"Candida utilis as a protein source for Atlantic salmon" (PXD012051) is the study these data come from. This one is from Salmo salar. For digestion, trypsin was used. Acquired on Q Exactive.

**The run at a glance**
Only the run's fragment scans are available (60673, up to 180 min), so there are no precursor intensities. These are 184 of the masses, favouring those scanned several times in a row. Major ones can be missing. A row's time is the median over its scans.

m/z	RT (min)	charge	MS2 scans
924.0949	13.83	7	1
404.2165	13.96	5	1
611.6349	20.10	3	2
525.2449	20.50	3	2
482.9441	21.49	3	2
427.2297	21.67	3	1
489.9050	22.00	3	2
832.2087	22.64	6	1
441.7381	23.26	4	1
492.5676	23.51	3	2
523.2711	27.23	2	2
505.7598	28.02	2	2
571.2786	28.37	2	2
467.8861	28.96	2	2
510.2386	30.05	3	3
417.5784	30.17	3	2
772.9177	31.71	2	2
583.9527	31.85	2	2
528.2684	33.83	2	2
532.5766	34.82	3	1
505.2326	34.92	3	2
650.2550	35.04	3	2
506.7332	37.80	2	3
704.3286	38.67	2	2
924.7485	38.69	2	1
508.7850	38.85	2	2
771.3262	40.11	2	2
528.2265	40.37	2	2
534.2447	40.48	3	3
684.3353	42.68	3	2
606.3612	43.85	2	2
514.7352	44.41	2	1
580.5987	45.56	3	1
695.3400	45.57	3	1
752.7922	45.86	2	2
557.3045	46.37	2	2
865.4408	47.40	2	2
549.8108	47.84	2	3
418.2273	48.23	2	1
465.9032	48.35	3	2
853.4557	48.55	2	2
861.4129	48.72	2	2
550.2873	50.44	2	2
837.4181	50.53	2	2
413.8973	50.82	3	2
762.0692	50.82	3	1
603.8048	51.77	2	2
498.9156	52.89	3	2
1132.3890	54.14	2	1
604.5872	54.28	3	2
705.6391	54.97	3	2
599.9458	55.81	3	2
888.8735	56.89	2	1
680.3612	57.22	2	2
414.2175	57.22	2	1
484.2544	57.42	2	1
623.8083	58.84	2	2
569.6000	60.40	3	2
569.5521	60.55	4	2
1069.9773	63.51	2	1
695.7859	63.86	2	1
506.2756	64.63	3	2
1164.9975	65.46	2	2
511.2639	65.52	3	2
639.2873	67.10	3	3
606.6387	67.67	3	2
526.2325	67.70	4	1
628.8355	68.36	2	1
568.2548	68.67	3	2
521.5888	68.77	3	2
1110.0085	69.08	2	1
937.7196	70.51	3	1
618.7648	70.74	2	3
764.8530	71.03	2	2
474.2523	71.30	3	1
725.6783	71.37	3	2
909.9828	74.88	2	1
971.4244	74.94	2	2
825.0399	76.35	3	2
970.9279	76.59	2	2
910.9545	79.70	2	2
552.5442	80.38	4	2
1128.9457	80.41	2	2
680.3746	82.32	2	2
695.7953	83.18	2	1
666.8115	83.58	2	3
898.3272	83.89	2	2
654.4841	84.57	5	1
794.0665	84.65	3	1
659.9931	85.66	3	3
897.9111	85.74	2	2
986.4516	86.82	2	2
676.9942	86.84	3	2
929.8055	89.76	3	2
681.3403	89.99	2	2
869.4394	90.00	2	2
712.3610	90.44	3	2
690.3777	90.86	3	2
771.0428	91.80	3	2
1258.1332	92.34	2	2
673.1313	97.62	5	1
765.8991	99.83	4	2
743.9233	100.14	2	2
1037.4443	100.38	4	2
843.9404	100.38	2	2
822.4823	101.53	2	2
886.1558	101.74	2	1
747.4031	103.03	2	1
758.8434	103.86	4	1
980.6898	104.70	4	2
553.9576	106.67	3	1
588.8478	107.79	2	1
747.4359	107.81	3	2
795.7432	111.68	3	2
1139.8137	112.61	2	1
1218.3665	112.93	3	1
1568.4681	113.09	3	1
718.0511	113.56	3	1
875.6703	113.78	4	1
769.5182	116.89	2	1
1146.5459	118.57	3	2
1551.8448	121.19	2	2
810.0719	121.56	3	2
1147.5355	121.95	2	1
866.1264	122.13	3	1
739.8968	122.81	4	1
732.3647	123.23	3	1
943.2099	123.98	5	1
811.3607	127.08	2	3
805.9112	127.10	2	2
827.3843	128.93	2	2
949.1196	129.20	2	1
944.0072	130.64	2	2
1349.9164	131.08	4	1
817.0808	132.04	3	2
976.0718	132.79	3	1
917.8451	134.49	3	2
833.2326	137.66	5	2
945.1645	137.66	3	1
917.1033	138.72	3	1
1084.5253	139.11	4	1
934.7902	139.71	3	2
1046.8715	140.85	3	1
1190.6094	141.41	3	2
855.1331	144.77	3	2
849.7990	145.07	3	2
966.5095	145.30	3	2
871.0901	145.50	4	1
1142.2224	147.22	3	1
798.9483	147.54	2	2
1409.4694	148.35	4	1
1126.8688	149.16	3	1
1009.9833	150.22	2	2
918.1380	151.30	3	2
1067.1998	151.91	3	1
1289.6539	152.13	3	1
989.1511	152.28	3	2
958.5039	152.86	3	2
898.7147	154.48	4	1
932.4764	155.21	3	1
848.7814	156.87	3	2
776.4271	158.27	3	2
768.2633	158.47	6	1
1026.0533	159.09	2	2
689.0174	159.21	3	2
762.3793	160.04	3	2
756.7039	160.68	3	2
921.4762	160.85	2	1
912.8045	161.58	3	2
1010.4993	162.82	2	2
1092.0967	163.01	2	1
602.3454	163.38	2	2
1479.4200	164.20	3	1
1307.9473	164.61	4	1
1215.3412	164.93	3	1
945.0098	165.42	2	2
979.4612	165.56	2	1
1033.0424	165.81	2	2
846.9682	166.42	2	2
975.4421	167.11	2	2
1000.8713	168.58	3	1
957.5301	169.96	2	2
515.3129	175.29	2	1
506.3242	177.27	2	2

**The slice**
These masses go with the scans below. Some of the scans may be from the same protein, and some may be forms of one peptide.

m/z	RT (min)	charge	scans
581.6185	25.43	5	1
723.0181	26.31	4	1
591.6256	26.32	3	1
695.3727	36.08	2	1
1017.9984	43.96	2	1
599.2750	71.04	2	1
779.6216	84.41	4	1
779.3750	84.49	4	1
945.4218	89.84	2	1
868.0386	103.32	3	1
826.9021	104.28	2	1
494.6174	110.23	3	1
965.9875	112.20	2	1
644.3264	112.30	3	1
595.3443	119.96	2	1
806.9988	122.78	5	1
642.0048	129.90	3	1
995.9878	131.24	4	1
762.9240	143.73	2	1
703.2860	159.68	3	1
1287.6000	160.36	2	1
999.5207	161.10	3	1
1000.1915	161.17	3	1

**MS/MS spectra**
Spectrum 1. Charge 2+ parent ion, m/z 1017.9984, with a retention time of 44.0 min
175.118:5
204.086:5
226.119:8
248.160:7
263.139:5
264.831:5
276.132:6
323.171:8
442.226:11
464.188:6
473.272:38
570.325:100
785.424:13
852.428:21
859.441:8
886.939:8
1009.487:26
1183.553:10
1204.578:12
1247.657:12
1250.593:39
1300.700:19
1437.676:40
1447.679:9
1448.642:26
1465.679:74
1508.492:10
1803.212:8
Ion assignments:
248.160	y2 +TK
473.272	y4 +PQ
570.325	y5 +P
785.424	y8 +AGS
1183.553	y12
886.939	y17(2+)
263.139	b2 +YV
852.428	b7
1250.593	b11
1465.679	b14 +AGS
1447.679	b14-H2O
1448.642	b14-NH3
1437.676	a14
1009.487	p-NH3(2+)
226.119	internal PQ
323.171	internal PPQ
Possible sequences:
1. YVFQASRPGEDAGSPPQTK 90%
From: Ectonucleotide pyrophosphatase/phosphodiesterase family member 2 (enpp2l, A0ABM3E2E4)

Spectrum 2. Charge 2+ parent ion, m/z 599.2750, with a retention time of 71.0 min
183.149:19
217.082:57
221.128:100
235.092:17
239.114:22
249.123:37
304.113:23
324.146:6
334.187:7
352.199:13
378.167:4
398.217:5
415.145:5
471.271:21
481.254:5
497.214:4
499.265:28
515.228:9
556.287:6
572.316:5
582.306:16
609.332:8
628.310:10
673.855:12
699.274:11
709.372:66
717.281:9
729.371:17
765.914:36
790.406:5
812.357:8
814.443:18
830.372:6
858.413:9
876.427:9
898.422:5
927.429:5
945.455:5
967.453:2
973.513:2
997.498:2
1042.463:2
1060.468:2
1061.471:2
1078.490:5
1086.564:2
Ion assignments:
235.092	y2 +DT
699.274	y6
249.123	b2 +TF
499.265	b4 +LH
876.427	b7 +TFE
1078.490	b9 +SD
217.082	y2-H2O
304.113	y3-H2O
481.254	b4-H2O
582.306	b5-H2O
729.371	b6-H2O
858.413	b7-H2O
945.455	b8-H2O
1060.468	b9-H2O
221.128	a2
471.271	a4
239.114	internal HT
334.187	internal LHT-H2O
352.199	internal LHT
378.167	internal TFE
398.217	internal FLH
515.228	internal HTFE
1061.471	b9-H2O iso1
Possible sequences:
1. TFLHTFESDT 99%
From: Ectonucleotide pyrophosphatase/phosphodiesterase family member 2 (enpp2l, A0ABM3E2E4)

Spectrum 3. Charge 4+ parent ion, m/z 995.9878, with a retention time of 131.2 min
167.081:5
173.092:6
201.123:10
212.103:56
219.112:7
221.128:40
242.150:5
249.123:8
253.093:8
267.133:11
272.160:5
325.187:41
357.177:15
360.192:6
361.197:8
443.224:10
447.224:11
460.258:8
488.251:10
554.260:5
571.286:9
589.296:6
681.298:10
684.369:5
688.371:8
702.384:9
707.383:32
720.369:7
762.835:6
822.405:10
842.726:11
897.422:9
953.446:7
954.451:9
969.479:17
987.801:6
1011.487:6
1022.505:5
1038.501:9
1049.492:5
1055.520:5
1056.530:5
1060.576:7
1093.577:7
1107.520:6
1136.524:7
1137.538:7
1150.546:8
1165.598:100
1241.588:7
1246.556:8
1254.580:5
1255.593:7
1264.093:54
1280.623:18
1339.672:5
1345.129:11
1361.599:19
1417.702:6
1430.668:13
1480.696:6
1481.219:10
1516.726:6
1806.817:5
Ion assignments:
707.383	y6
822.405	y7 +D
969.479	y8 +F
1165.598	y10 +PV
1280.623	y11 +D
1806.817	y16
953.446	y17(2+) +V
1038.501	y19(2+) +GI
1150.546	y21(2+) +SH
842.726	y23(3+) +PE
1345.129	y24(2+) +Y
1480.696	y27(2+) +TGL
249.123	b2 +TF
1254.580	y23-H2O(2+)
221.128	a2
272.160	internal TGL
325.187	internal PNL
488.251	internal PNLY
589.296	internal PNLYT
702.384	internal PNLYTL
Possible sequences:
1. TFPNLYTLATGLYPESHGIVGNSMHDPVFDANFSLR 90%
From: Ectonucleotide pyrophosphatase/phosphodiesterase family member 2 (enpp2l, A0ABM3E2E4)

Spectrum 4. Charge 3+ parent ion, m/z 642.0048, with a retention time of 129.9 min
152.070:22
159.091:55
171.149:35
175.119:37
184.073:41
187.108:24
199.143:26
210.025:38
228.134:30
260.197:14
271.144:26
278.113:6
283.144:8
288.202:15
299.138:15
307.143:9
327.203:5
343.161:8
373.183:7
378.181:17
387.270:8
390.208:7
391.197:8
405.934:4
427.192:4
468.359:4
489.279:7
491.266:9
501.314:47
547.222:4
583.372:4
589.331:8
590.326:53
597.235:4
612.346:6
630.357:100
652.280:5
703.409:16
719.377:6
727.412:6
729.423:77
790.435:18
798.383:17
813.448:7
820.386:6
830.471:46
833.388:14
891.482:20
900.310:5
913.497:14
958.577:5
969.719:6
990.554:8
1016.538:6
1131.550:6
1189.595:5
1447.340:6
Ion assignments:
175.119	y1 +R
288.202	y2 +L
387.270	y3 +V
501.314	y4 +N
630.357	y5 +E
729.423	y6 +V
830.471	y7 +T
1016.538	y8 +W
199.143	b2 +VV
589.331	b5 +LNY
612.346	y5-H2O
813.448	y7-NH3
798.383	y13-NH3(2+)
719.377	b6-NH3
171.149	a2
228.134	internal LN
278.113	internal NY
327.203	internal VLN
343.161	internal VEN
391.197	internal LNY
159.091	imm(W)
Possible sequences:
1. VVLNYFGDWTVENVLR 99%
From: Interleukin 1 receptor accessory protein (il-1racp, Q70YG5)
Further peaks fit a co-eluting peptide: VDLLDTYIVTSITVTNR/3 at m/z 641.69, with y3 390.208, y4 489.279, y5 590.326, y6 703.409, y7 790.435, y8 891.482, y9 990.554

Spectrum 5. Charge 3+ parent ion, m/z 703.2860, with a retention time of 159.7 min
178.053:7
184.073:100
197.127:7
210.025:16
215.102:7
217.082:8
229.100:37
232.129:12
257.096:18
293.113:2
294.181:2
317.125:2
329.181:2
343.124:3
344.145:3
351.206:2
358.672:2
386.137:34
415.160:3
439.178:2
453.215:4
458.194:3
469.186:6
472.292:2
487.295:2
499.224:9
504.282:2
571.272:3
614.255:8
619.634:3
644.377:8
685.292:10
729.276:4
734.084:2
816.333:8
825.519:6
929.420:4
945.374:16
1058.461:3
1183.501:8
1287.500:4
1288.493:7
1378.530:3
Ion assignments:
232.129	y2 +VN
257.096	b2 +C[Pyro-carbamidomethyl]L
386.137	b3 +E
499.224	b4 +I
614.255	b5 +D
729.276	b6 +D
1183.501	b10
215.102	y2-NH3
229.100	a2
344.145	internal IDD
469.186	internal HAME
Possible sequences:
1. C[Pyro-carbamidomethyl]LEIDDFVHAMESEGC[Carbamidomethyl]VN 40%
From: LOW QUALITY PROTEIN: complement C3 (LOC106586139, A0A1S3PMF1), if the peptide is right

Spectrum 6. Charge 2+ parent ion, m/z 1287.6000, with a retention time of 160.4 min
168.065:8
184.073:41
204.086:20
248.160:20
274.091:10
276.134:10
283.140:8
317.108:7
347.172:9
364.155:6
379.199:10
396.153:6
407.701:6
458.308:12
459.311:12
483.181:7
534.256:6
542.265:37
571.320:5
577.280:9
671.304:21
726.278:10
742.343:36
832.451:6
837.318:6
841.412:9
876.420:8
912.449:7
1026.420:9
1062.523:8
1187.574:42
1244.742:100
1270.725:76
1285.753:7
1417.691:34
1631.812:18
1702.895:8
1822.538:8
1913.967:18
Ion assignments:
248.160	y2 +TK
379.199	y3 +M
542.265	y4 +Y
671.304	y5 +E
742.343	y6 +A
841.412	y7 +V
912.449	y8 +A
1187.574	y10 +FQ
1417.691	y12 +MV
1631.812	y14 +TI
1913.967	y17-H2O
726.278	b7-H2O
1026.420	b10-H2O
347.172	internal FQA
Possible sequences:
1. GGDYSYTQATIMVFQAVAEYMTK 90%
From: LOW QUALITY PROTEIN: complement C3 (LOC106586139, A0A1S3PMF1)

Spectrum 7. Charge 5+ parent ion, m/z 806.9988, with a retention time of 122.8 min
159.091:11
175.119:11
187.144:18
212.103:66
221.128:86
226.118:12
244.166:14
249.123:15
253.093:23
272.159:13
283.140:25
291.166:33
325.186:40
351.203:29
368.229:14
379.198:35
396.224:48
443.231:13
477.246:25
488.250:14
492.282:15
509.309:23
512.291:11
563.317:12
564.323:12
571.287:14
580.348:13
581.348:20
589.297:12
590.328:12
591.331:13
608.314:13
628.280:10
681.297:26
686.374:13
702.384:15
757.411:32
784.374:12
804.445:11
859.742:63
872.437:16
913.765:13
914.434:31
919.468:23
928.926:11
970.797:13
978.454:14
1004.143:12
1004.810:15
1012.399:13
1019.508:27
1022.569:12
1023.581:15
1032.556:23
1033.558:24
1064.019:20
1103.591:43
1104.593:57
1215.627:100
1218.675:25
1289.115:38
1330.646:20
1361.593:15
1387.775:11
Ion assignments:
175.119	y1 +R
686.374	y5
757.411	y6 +A
872.437	y7 +D
1019.508	y8 +F
1215.627	y10 +PV
608.314	y10(2+)
1330.646	y11 +D
928.926	y16(2+)
978.454	y17(2+) +V
913.765	y24(3+)
1004.143	y27(3+) +TGL
249.123	b2 +TF
1004.810	b28(3+)
221.128	a2
272.159	internal TGL
325.186	internal PNL
488.250	internal PNLY
589.297	internal PNLYT
702.384	internal PNLYTL
Possible sequences:
1. TFPNLYTLATGLYPESHGIVGNSMHDPVFDANFHLR 90%
From: a variant or close relative of Ectonucleotide pyrophosphatase/phosphodiesterase family member 2 (enpp2l, A0ABM3E2E4)

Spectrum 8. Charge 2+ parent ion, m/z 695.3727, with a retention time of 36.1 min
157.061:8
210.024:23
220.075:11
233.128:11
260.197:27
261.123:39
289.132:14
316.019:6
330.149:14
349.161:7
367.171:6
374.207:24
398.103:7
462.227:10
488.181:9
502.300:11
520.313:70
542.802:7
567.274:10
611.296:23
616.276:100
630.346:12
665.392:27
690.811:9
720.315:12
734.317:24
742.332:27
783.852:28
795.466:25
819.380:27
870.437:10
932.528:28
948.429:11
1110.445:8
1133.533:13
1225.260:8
Ion assignments:
260.197	y2 +LK
520.313	y4 +PY
795.466	y6 +FK
932.528	y7 +H
330.149	b3 +MPT
742.332	b6 +QHF
870.437	b7 +K
502.300	y4-H2O
289.132	b5-H2O(2+)
349.161	internal TQH-H2O
367.171	internal TQH
374.207	internal PYL
611.296	internal PTQHF
Possible sequences:
1. MPTQHFKPYLK 99%
From: Ectonucleotide pyrophosphatase/phosphodiesterase family member 2 (enpp2l, A0ABM3E2E4)

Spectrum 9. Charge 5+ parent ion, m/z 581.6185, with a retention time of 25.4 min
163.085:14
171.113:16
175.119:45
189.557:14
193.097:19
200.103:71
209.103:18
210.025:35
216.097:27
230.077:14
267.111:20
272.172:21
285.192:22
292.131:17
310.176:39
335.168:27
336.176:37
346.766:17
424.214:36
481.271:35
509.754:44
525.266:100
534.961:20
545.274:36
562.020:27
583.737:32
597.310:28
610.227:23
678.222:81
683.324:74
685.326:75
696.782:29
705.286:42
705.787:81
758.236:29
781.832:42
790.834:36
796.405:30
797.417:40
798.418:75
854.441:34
Ion assignments:
310.176	y2 +YK
424.214	y3 +N
525.266	y4 +T
230.077	b2 +ND
678.222	b11(2+)
758.236	b12(2+) +C[Carbamidomethyl]
Possible sequences:
1. NDEHAC[Carbamidomethyl]HC[Carbamidomethyl]SEDC[Carbamidomethyl]LEKGDC[Carbamidomethyl]C[Carbamidomethyl]TNYK selected as M+2 90%
From: a variant or close relative of Ectonucleotide pyrophosphatase/phosphodiesterase family member 2 (enpp2l, A0ABM3E2E4)

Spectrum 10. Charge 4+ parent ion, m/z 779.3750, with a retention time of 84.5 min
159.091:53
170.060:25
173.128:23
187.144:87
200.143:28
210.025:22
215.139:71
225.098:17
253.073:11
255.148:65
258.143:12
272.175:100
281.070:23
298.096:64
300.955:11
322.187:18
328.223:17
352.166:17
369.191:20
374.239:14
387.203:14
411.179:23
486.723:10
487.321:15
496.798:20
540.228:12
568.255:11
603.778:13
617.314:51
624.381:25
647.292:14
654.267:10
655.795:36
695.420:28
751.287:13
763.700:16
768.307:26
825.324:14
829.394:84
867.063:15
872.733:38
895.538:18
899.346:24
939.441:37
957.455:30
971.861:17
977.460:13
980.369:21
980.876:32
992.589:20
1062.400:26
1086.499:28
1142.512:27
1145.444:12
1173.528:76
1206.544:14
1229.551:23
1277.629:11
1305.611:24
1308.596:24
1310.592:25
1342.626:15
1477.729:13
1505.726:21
Ion assignments:
617.314	y5
829.394	y7 +PD
957.455	y8 +Q
1086.499	y9 +E
1173.528	y10 +S
1310.592	y11 +H
655.795	y11(2+)
387.203	b3 +WLS
939.441	y8-H2O
647.292	y11-NH3(2+)
369.191	b3-H2O
272.175	a2
159.091	imm(W)
Possible sequences:
1. WLSLPDDERPYVYAVHSEQPDTFGHR 90%
From: Ectonucleotide pyrophosphatase/phosphodiesterase family member 2 (enpp2l, A0ABM3E2E4)
Further peaks fit a co-eluting peptide: C[Carbamidomethyl]HLENDMYTMSHYYDYPSIAHLVQK/4 at m/z 779.60, with b2 298.096, y3 374.239, b3 411.179, y4 487.321, y5 624.381, b5 654.267, y6 695.420, y8 895.538, y9 992.589

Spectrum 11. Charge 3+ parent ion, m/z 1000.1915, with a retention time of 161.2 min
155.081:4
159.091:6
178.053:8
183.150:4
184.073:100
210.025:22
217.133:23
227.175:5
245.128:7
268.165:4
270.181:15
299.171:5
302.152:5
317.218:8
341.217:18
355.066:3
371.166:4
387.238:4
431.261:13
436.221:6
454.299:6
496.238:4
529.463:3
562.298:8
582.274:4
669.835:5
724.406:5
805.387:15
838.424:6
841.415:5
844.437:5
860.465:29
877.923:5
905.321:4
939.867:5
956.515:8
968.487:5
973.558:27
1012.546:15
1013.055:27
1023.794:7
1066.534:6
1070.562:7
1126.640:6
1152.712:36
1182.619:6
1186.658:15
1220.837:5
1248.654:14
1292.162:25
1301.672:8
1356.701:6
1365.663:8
Ion assignments:
317.218	y3 +GLK
431.261	y4 +N
562.298	y5 +M
860.465	y8 +GQL
973.558	y9 +I
1186.658	y11 +NV
1012.546	y18(2+)
268.165	b3 +LGP
956.515	y9-NH3
1182.619	y21-NH3(2+)
841.415	b8-NH3
270.181	internal VIG
299.171	internal IGQ
302.152	internal GPF
1013.055	y18(2+) iso1
Possible sequences:
1. LGPFSNELDNPLREIDNVIGQLMNGLK selected as M+2 35%
2. LGPFSNELDN[Deamidated]PLREIDNVIGQLMNGLK selected as M+1 25%
3. LGPFSN[Deamidated]ELDNPLREIDNVIGQLMNGLK selected as M+1 25%
From: Ectonucleotide pyrophosphatase/phosphodiesterase family member 2 (enpp2l, A0ABM3E2E4)

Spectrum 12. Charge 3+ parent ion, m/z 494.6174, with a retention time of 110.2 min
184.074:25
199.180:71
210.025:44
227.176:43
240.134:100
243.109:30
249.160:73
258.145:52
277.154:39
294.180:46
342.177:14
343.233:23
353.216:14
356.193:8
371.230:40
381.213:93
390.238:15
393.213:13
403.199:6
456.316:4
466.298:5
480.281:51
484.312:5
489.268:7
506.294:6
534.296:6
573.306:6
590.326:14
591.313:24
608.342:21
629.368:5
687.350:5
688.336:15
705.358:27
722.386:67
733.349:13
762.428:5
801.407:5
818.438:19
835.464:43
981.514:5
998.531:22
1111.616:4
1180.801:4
Ion assignments:
294.180	y2 +FK
381.213	y3 +S
480.281	y4 +V
608.342	y5 +Q
722.386	y6 +N
835.464	y7 +L
998.531	y8 +Y
1111.616	y9 +I
258.145	b3 +GSL
371.230	b4 +I
484.312	b5 +I
277.154	y2-NH3
590.326	y5-H2O
591.313	y5-NH3
705.358	y6-NH3
818.438	y7-NH3
981.514	y8-NH3
240.134	b3-H2O
353.216	b4-H2O
466.298	b5-H2O
629.368	b6-H2O
343.233	a4
456.316	a5
199.180	internal LI-CO
227.176	internal LI
243.109	internal NQ
342.177	internal NQV
356.193	internal LNQ
390.238	internal IIY
Possible sequences:
1. GSLIIYLNQVSFK 99%
From: LOW QUALITY PROTEIN: complement C3 (LOC106586139, A0A1S3PMF1)

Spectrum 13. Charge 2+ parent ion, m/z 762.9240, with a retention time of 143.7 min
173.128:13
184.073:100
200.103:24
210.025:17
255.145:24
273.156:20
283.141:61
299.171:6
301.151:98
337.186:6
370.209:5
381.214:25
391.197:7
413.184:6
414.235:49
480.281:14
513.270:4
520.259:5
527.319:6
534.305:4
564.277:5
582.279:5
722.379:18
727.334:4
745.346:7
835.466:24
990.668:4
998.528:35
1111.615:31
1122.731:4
Relative to scan 12, this peptide measures about 43.00 Da heavier. Recurring here: that scan's y3, y4, y6, y7, y8 and y9. Shifted by that mass: that scan's b3 to 301.151, b4 to 414.235, b5 to 527.319.
Ion assignments:
381.214	y3 +SFK
480.281	y4 +V
722.379	y6 +NQ
835.466	y7 +L
998.528	y8 +Y
1111.615	y9 +I
301.151	b3 +[Carbamyl]-GSL
414.235	b4 +I
527.319	b5 +I
283.141	b3-H2O
273.156	a3
391.197	internal YLN
Possible sequences:
1. [Carbamyl]-GSLIIYLNQVSFK 85%
From: LOW QUALITY PROTEIN: complement C3 (LOC106586139, A0A1S3PMF1)

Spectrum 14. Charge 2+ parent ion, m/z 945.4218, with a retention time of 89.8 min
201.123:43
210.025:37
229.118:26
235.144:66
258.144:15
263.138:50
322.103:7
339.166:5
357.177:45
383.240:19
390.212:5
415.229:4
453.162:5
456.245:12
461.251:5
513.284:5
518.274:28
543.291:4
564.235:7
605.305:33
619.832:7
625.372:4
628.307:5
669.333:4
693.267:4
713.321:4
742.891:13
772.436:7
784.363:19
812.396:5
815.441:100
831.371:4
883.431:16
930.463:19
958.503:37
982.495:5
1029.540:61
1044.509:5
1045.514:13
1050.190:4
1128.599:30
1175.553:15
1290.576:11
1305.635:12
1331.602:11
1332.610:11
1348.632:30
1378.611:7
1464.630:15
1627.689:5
Ion assignments:
461.251	y3 +WQK
518.274	y4 +G
605.305	y5 +S
815.441	y7 +PL
930.463	y8 +D
1044.509	y9 +N
1175.553	y10 +M
1290.576	y11 +D
1464.630	y13 +SS
1627.689	y14 +Y
263.138	b2 +VY
258.144	y2-NH3
235.144	a2
201.123	internal LS
453.162	internal YSSD
669.333	internal PLSGWQ
Possible sequences:
1. VYYSSDMNDPLSGWQK 99%
From: Receptor-type tyrosine-protein phosphatase F (LOC106569653, A0ABM3CV27)

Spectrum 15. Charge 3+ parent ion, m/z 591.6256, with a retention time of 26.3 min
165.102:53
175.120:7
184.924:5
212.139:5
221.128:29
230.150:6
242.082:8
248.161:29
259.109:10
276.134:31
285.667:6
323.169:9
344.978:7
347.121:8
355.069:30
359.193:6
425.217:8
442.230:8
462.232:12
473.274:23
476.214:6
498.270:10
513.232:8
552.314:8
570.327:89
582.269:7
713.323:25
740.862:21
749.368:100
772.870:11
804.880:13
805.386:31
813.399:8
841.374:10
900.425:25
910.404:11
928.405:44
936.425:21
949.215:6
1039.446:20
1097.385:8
Compared with scan 1, this peptide measures about 262.13 Da lighter. Recurring here: that scan's y2, y4 and y5.
Ion assignments:
248.161	y2 +TK
473.274	y4 +PQ
570.327	y5 +P
285.667	y5(2+)
749.368	y15(2+)
813.399	y16(2+) +Q
276.134	b2 +FQ
230.150	y2-H2O
359.193	y3-NH3
552.314	y5-H2O
740.862	y15-NH3(2+)
259.109	b2-NH3
804.880	b16-H2O(2+)
Possible sequences:
1. FQASRPGEDAGSPPQTK 90%
From: Ectonucleotide pyrophosphatase/phosphodiesterase family member 2 (enpp2l, A0ABM3E2E4)

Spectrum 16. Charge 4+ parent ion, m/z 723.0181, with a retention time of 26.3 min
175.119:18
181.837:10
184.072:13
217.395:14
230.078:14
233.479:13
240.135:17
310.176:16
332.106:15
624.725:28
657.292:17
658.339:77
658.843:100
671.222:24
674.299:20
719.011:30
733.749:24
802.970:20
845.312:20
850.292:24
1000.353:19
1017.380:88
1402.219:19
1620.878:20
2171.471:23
Ion assignments:
310.176	y2 +YK
1017.380	y8
802.970	y19(3+)
230.078	b2 +ND
850.292	b7
671.222	b11(2+)
1000.353	y8-NH3
Possible sequences:
1. NDDHAC[Carbamidomethyl]HC[Carbamidomethyl]SEDC[Carbamidomethyl]LEKGDC[Carbamidomethyl]C[Carbamidomethyl]TNYK selected as M+1 90%
From: Ectonucleotide pyrophosphatase/phosphodiesterase family member 2 (enpp2l, A0ABM3E2E4)

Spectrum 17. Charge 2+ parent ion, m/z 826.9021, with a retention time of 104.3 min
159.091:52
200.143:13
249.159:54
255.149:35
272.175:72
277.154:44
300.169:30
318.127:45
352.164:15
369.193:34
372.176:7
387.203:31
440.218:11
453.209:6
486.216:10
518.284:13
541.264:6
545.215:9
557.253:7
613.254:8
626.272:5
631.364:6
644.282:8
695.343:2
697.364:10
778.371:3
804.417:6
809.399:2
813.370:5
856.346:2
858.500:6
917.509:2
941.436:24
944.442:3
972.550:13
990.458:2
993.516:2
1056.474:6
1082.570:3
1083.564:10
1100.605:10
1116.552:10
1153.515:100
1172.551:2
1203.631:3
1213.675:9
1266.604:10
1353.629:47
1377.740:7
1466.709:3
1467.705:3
Ion assignments:
541.264	y4
697.364	y5 +R
941.436	y7 +DE
1056.474	y8 +D
1153.515	y9 +P
1266.604	y10 +L
1353.629	y11 +S
1466.709	y12 +L
300.169	b2 +WL
387.203	b3 +S
369.193	b3-H2O
272.175	a2
613.254	internal PDDER
159.091	imm(W)
1467.705	y12 iso1
Possible sequences:
1. WLSLPDDERPYVY 99%
From: Ectonucleotide pyrophosphatase/phosphodiesterase family member 2 (enpp2l, A0ABM3E2E4)

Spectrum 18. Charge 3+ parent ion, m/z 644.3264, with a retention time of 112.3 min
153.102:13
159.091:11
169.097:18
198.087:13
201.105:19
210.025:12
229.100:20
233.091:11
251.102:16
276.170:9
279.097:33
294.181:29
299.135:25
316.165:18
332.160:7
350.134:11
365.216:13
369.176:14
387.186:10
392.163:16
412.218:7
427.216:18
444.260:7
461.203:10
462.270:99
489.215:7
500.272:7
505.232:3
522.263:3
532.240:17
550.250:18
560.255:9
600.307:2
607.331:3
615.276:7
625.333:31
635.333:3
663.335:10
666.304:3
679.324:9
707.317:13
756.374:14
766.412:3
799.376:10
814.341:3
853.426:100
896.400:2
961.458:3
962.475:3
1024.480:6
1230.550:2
Ion assignments:
294.181	y2 +FK
365.216	y3 +A
462.270	y4 +P
625.333	y5 +Y
756.374	y6 +M
853.426	y7 +P
427.216	y7(2+)
279.097	b2 +YD
350.134	b3 +A
550.250	b5 +SL
663.335	b6 +I
276.170	y2-H2O
444.260	y4-H2O
532.240	b5-H2O
961.458	b9-H2O
251.102	a2
169.097	internal PA
201.105	internal PM-CO
229.100	internal PM
316.165	internal PAF
332.160	internal YPA
387.186	internal DASL
392.163	internal PMY
412.218	internal NTVP
489.215	internal PMYP
560.255	internal PMYPA
707.317	internal PMYPAF
Possible sequences:
1. YDASLITNTVPMYPAFK 99%
From: Ectonucleotide pyrophosphatase/phosphodiesterase family member 2 (enpp2l, A0ABM3E2E4)

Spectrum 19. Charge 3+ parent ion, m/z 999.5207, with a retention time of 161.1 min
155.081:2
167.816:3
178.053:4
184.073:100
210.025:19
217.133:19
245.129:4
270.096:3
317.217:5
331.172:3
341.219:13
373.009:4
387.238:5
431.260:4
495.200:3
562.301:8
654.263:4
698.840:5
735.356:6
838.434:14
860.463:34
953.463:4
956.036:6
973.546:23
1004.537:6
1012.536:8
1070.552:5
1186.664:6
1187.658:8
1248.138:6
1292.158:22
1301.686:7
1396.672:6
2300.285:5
Ion assignments:
317.217	y3 +GLK
431.260	y4 +N
562.301	y5 +M
860.463	y8 +GQL
973.546	y9 +I
1186.664	y11 +NV
1301.686	y12 +D
1012.536	y18(2+)
1248.138	y22(2+)
1187.658	y11 iso1
Possible sequences:
1. LGPFSNELDNPLREIDNVIGQLMNGLK 90%
From: Ectonucleotide pyrophosphatase/phosphodiesterase family member 2 (enpp2l, A0ABM3E2E4)

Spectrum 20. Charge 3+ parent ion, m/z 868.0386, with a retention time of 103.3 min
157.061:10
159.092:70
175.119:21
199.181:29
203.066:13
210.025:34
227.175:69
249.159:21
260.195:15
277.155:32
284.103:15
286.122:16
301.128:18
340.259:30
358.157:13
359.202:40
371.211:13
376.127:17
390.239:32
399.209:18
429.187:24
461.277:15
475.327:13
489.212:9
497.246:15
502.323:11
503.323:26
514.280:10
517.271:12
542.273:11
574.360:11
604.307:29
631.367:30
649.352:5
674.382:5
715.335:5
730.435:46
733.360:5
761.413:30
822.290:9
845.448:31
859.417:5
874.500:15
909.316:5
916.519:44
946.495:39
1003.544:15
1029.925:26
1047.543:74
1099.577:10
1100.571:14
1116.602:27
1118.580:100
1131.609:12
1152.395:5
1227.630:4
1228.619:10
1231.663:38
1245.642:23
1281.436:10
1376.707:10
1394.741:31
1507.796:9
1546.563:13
Ion assignments:
260.195	y2 +LK
502.323	y4 +EL
631.367	y5 +E
730.435	y6 +V
916.519	y7 +W
1131.609	y9 +SQ
203.066	b2 +SD
514.280	y8-NH3(2+)
159.092	imm(W)
503.323	y4 iso1
Possible sequences:
1. SDNDESC[Carbamidomethyl]KSSDDESQWVEELLK selected as M+2 90%
From: Ectonucleotide pyrophosphatase/phosphodiesterase family member 2 (enpp2l, A0ABM3E2E4)

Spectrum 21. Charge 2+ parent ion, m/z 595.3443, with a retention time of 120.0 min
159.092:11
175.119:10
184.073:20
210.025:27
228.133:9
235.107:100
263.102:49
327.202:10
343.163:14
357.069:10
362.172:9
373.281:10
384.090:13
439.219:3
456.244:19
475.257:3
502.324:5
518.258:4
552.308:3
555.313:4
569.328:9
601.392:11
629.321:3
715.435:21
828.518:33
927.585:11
Ion assignments:
373.281	y3 +LIK
502.324	y4 +E
601.392	y5 +V
715.435	y6 +N
828.518	y7 +L
927.585	y8 +V
263.102	b2 +N[Deamidated]F
362.172	b3 +V
475.257	b4 +L
235.107	a2
228.133	internal LN
327.202	internal VLN
343.163	internal NVE
456.244	internal LNVE
Possible sequences:
1. N[Deamidated]FVLNVELIK 98%
From: LOW QUALITY PROTEIN: complement C3 (LOC106586139, A0A1S3PMF1)

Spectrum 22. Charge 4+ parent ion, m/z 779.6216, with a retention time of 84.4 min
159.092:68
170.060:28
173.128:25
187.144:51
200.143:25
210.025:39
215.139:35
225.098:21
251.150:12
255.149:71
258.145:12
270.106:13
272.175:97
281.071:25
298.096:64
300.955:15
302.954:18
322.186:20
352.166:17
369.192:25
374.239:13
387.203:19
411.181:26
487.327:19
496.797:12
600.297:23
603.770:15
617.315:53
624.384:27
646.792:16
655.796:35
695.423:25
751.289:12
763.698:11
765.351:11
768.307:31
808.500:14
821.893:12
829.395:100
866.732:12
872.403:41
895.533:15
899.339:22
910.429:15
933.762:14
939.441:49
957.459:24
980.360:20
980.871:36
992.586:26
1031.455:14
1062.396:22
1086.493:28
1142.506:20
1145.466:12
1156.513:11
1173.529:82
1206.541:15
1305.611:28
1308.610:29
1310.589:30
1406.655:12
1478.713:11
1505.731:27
Ion assignments:
617.315	y5
829.395	y7 +PD
957.459	y8 +Q
1086.493	y9 +E
1173.529	y10 +S
1310.589	y11 +H
655.796	y11(2+)
872.403	y22(3+)
387.203	b3 +WLS
939.441	y8-H2O
646.792	y11-H2O(2+)
272.175	a2
225.098	internal HS
159.092	imm(W)
Possible sequences:
1. WLSLPDDERPYVYAVHSEQPDTFGHR selected as M+1 35%
From: Ectonucleotide pyrophosphatase/phosphodiesterase family member 2 (enpp2l, A0ABM3E2E4), if the peptide is right

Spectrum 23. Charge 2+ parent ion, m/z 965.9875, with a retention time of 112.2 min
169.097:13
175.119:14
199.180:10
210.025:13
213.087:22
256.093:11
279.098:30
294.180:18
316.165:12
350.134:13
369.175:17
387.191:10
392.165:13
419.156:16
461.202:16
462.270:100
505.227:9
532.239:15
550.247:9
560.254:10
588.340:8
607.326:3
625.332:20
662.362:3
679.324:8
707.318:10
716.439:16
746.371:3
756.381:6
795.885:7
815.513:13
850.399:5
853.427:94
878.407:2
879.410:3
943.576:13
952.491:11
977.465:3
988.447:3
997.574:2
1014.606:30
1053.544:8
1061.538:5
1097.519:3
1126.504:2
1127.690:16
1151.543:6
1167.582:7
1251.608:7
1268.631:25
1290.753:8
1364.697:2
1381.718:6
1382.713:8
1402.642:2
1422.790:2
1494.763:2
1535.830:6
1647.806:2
The same neutral mass as scan 18, in a different charge state and at about the same time. Recurring here: that scan's b2, b3, b5, y2, y4, y5, y6 and y7.
Ion assignments:
294.180	y2 +FK
462.270	y4 +PA
625.332	y5 +Y
756.381	y6 +M
853.427	y7 +P
952.491	y8 +V
1053.544	y9 +T
1167.582	y10 +N
1268.631	y11 +T
1381.718	y12 +I
279.098	b2 +YD
350.134	b3 +A
550.247	b5 +SL
1251.608	y11-NH3
1364.697	y12-NH3
419.156	b4-H2O
532.239	b5-H2O
746.371	b7-H2O
169.097	internal PA
316.165	internal PAF
392.165	internal PMY
560.254	internal PMYPA
707.318	internal PMYPAF
1382.713	y12 iso1
Possible sequences:
1. YDASLITNTVPMYPAFK 99%
From: Ectonucleotide pyrophosphatase/phosphodiesterase family member 2 (enpp2l, A0ABM3E2E4)

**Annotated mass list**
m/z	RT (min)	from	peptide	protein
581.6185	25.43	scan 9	NDEHAC[Carbamidomethyl]HC[Carbamidomethyl]SEDC[Carbamidomethyl]LEKGDC[Carbamidomethyl]C[Carbamidomethyl]TNYK selected as M+2	a variant or close relative of enpp2l
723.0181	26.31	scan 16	NDDHAC[Carbamidomethyl]HC[Carbamidomethyl]SEDC[Carbamidomethyl]LEKGDC[Carbamidomethyl]C[Carbamidomethyl]TNYK selected as M+1	enpp2l
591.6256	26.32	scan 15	FQASRPGEDAGSPPQTK	enpp2l
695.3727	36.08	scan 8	MPTQHFKPYLK	enpp2l
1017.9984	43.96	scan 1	YVFQASRPGEDAGSPPQTK	enpp2l
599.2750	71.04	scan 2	TFLHTFESDT	enpp2l
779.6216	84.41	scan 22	WLSLPDDERPYVYAVHSEQPDTFGHR selected as M+1 (only a guess)	enpp2l, if the peptide is right
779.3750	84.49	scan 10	WLSLPDDERPYVYAVHSEQPDTFGHR	enpp2l
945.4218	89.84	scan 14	VYYSSDMNDPLSGWQK	Receptor-type tyrosine-protein phosphatase F (A0ABM3CV27)
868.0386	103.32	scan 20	SDNDESC[Carbamidomethyl]KSSDDESQWVEELLK selected as M+2	enpp2l
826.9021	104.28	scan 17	WLSLPDDERPYVY	enpp2l
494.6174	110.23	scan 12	GSLIIYLNQVSFK	LOW QUALITY PROTEIN: complement C3 (A0A1S3PMF1)
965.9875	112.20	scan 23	YDASLITNTVPMYPAFK	enpp2l
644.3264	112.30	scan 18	YDASLITNTVPMYPAFK	enpp2l
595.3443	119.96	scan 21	N[Deamidated]FVLNVELIK	LOW QUALITY PROTEIN: complement C3 (A0A1S3PMF1)
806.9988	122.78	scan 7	TFPNLYTLATGLYPESHGIVGNSMHDPVFDANFHLR	a variant or close relative of enpp2l
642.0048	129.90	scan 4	VVLNYFGDWTVENVLR	il-1racp
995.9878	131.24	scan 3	TFPNLYTLATGLYPESHGIVGNSMHDPVFDANFSLR	enpp2l
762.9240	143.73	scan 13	[Carbamyl]-GSLIIYLNQVSFK	LOW QUALITY PROTEIN: complement C3 (A0A1S3PMF1)
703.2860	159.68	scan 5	C[Pyro-carbamidomethyl]LEIDDFVHAMESEGC[Carbamidomethyl]VN (only a guess)	LOW QUALITY PROTEIN: complement C3 (A0A1S3PMF1), if the peptide is right
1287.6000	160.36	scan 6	GGDYSYTQATIMVFQAVAEYMTK	LOW QUALITY PROTEIN: complement C3 (A0A1S3PMF1)
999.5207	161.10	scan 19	LGPFSNELDNPLREIDNVIGQLMNGLK	enpp2l
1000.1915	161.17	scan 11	LGPFSNELDNPLREIDNVIGQLMNGLK selected as M+2 (uncertain)	enpp2l

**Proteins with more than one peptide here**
- Scans 1, 2, 3, 7, 8, 9, 10, 11, 15, 16, 17, 18, 19, 20 and 23: 13 peptides of Ectonucleotide pyrophosphatase/phosphodiesterase family member 2 (enpp2l, A0ABM3E2E4) or of its close relatives. Scan 22 may belong here too.
- Scans 6, 12, 13 and 21: 3 peptides of LOW QUALITY PROTEIN: complement C3 (LOC106586139, A0A1S3PMF1). These scans cover residues 1250-1272, 1348-1357 and 1428-1440 of its 1649 residues. Scan 5 may belong here too.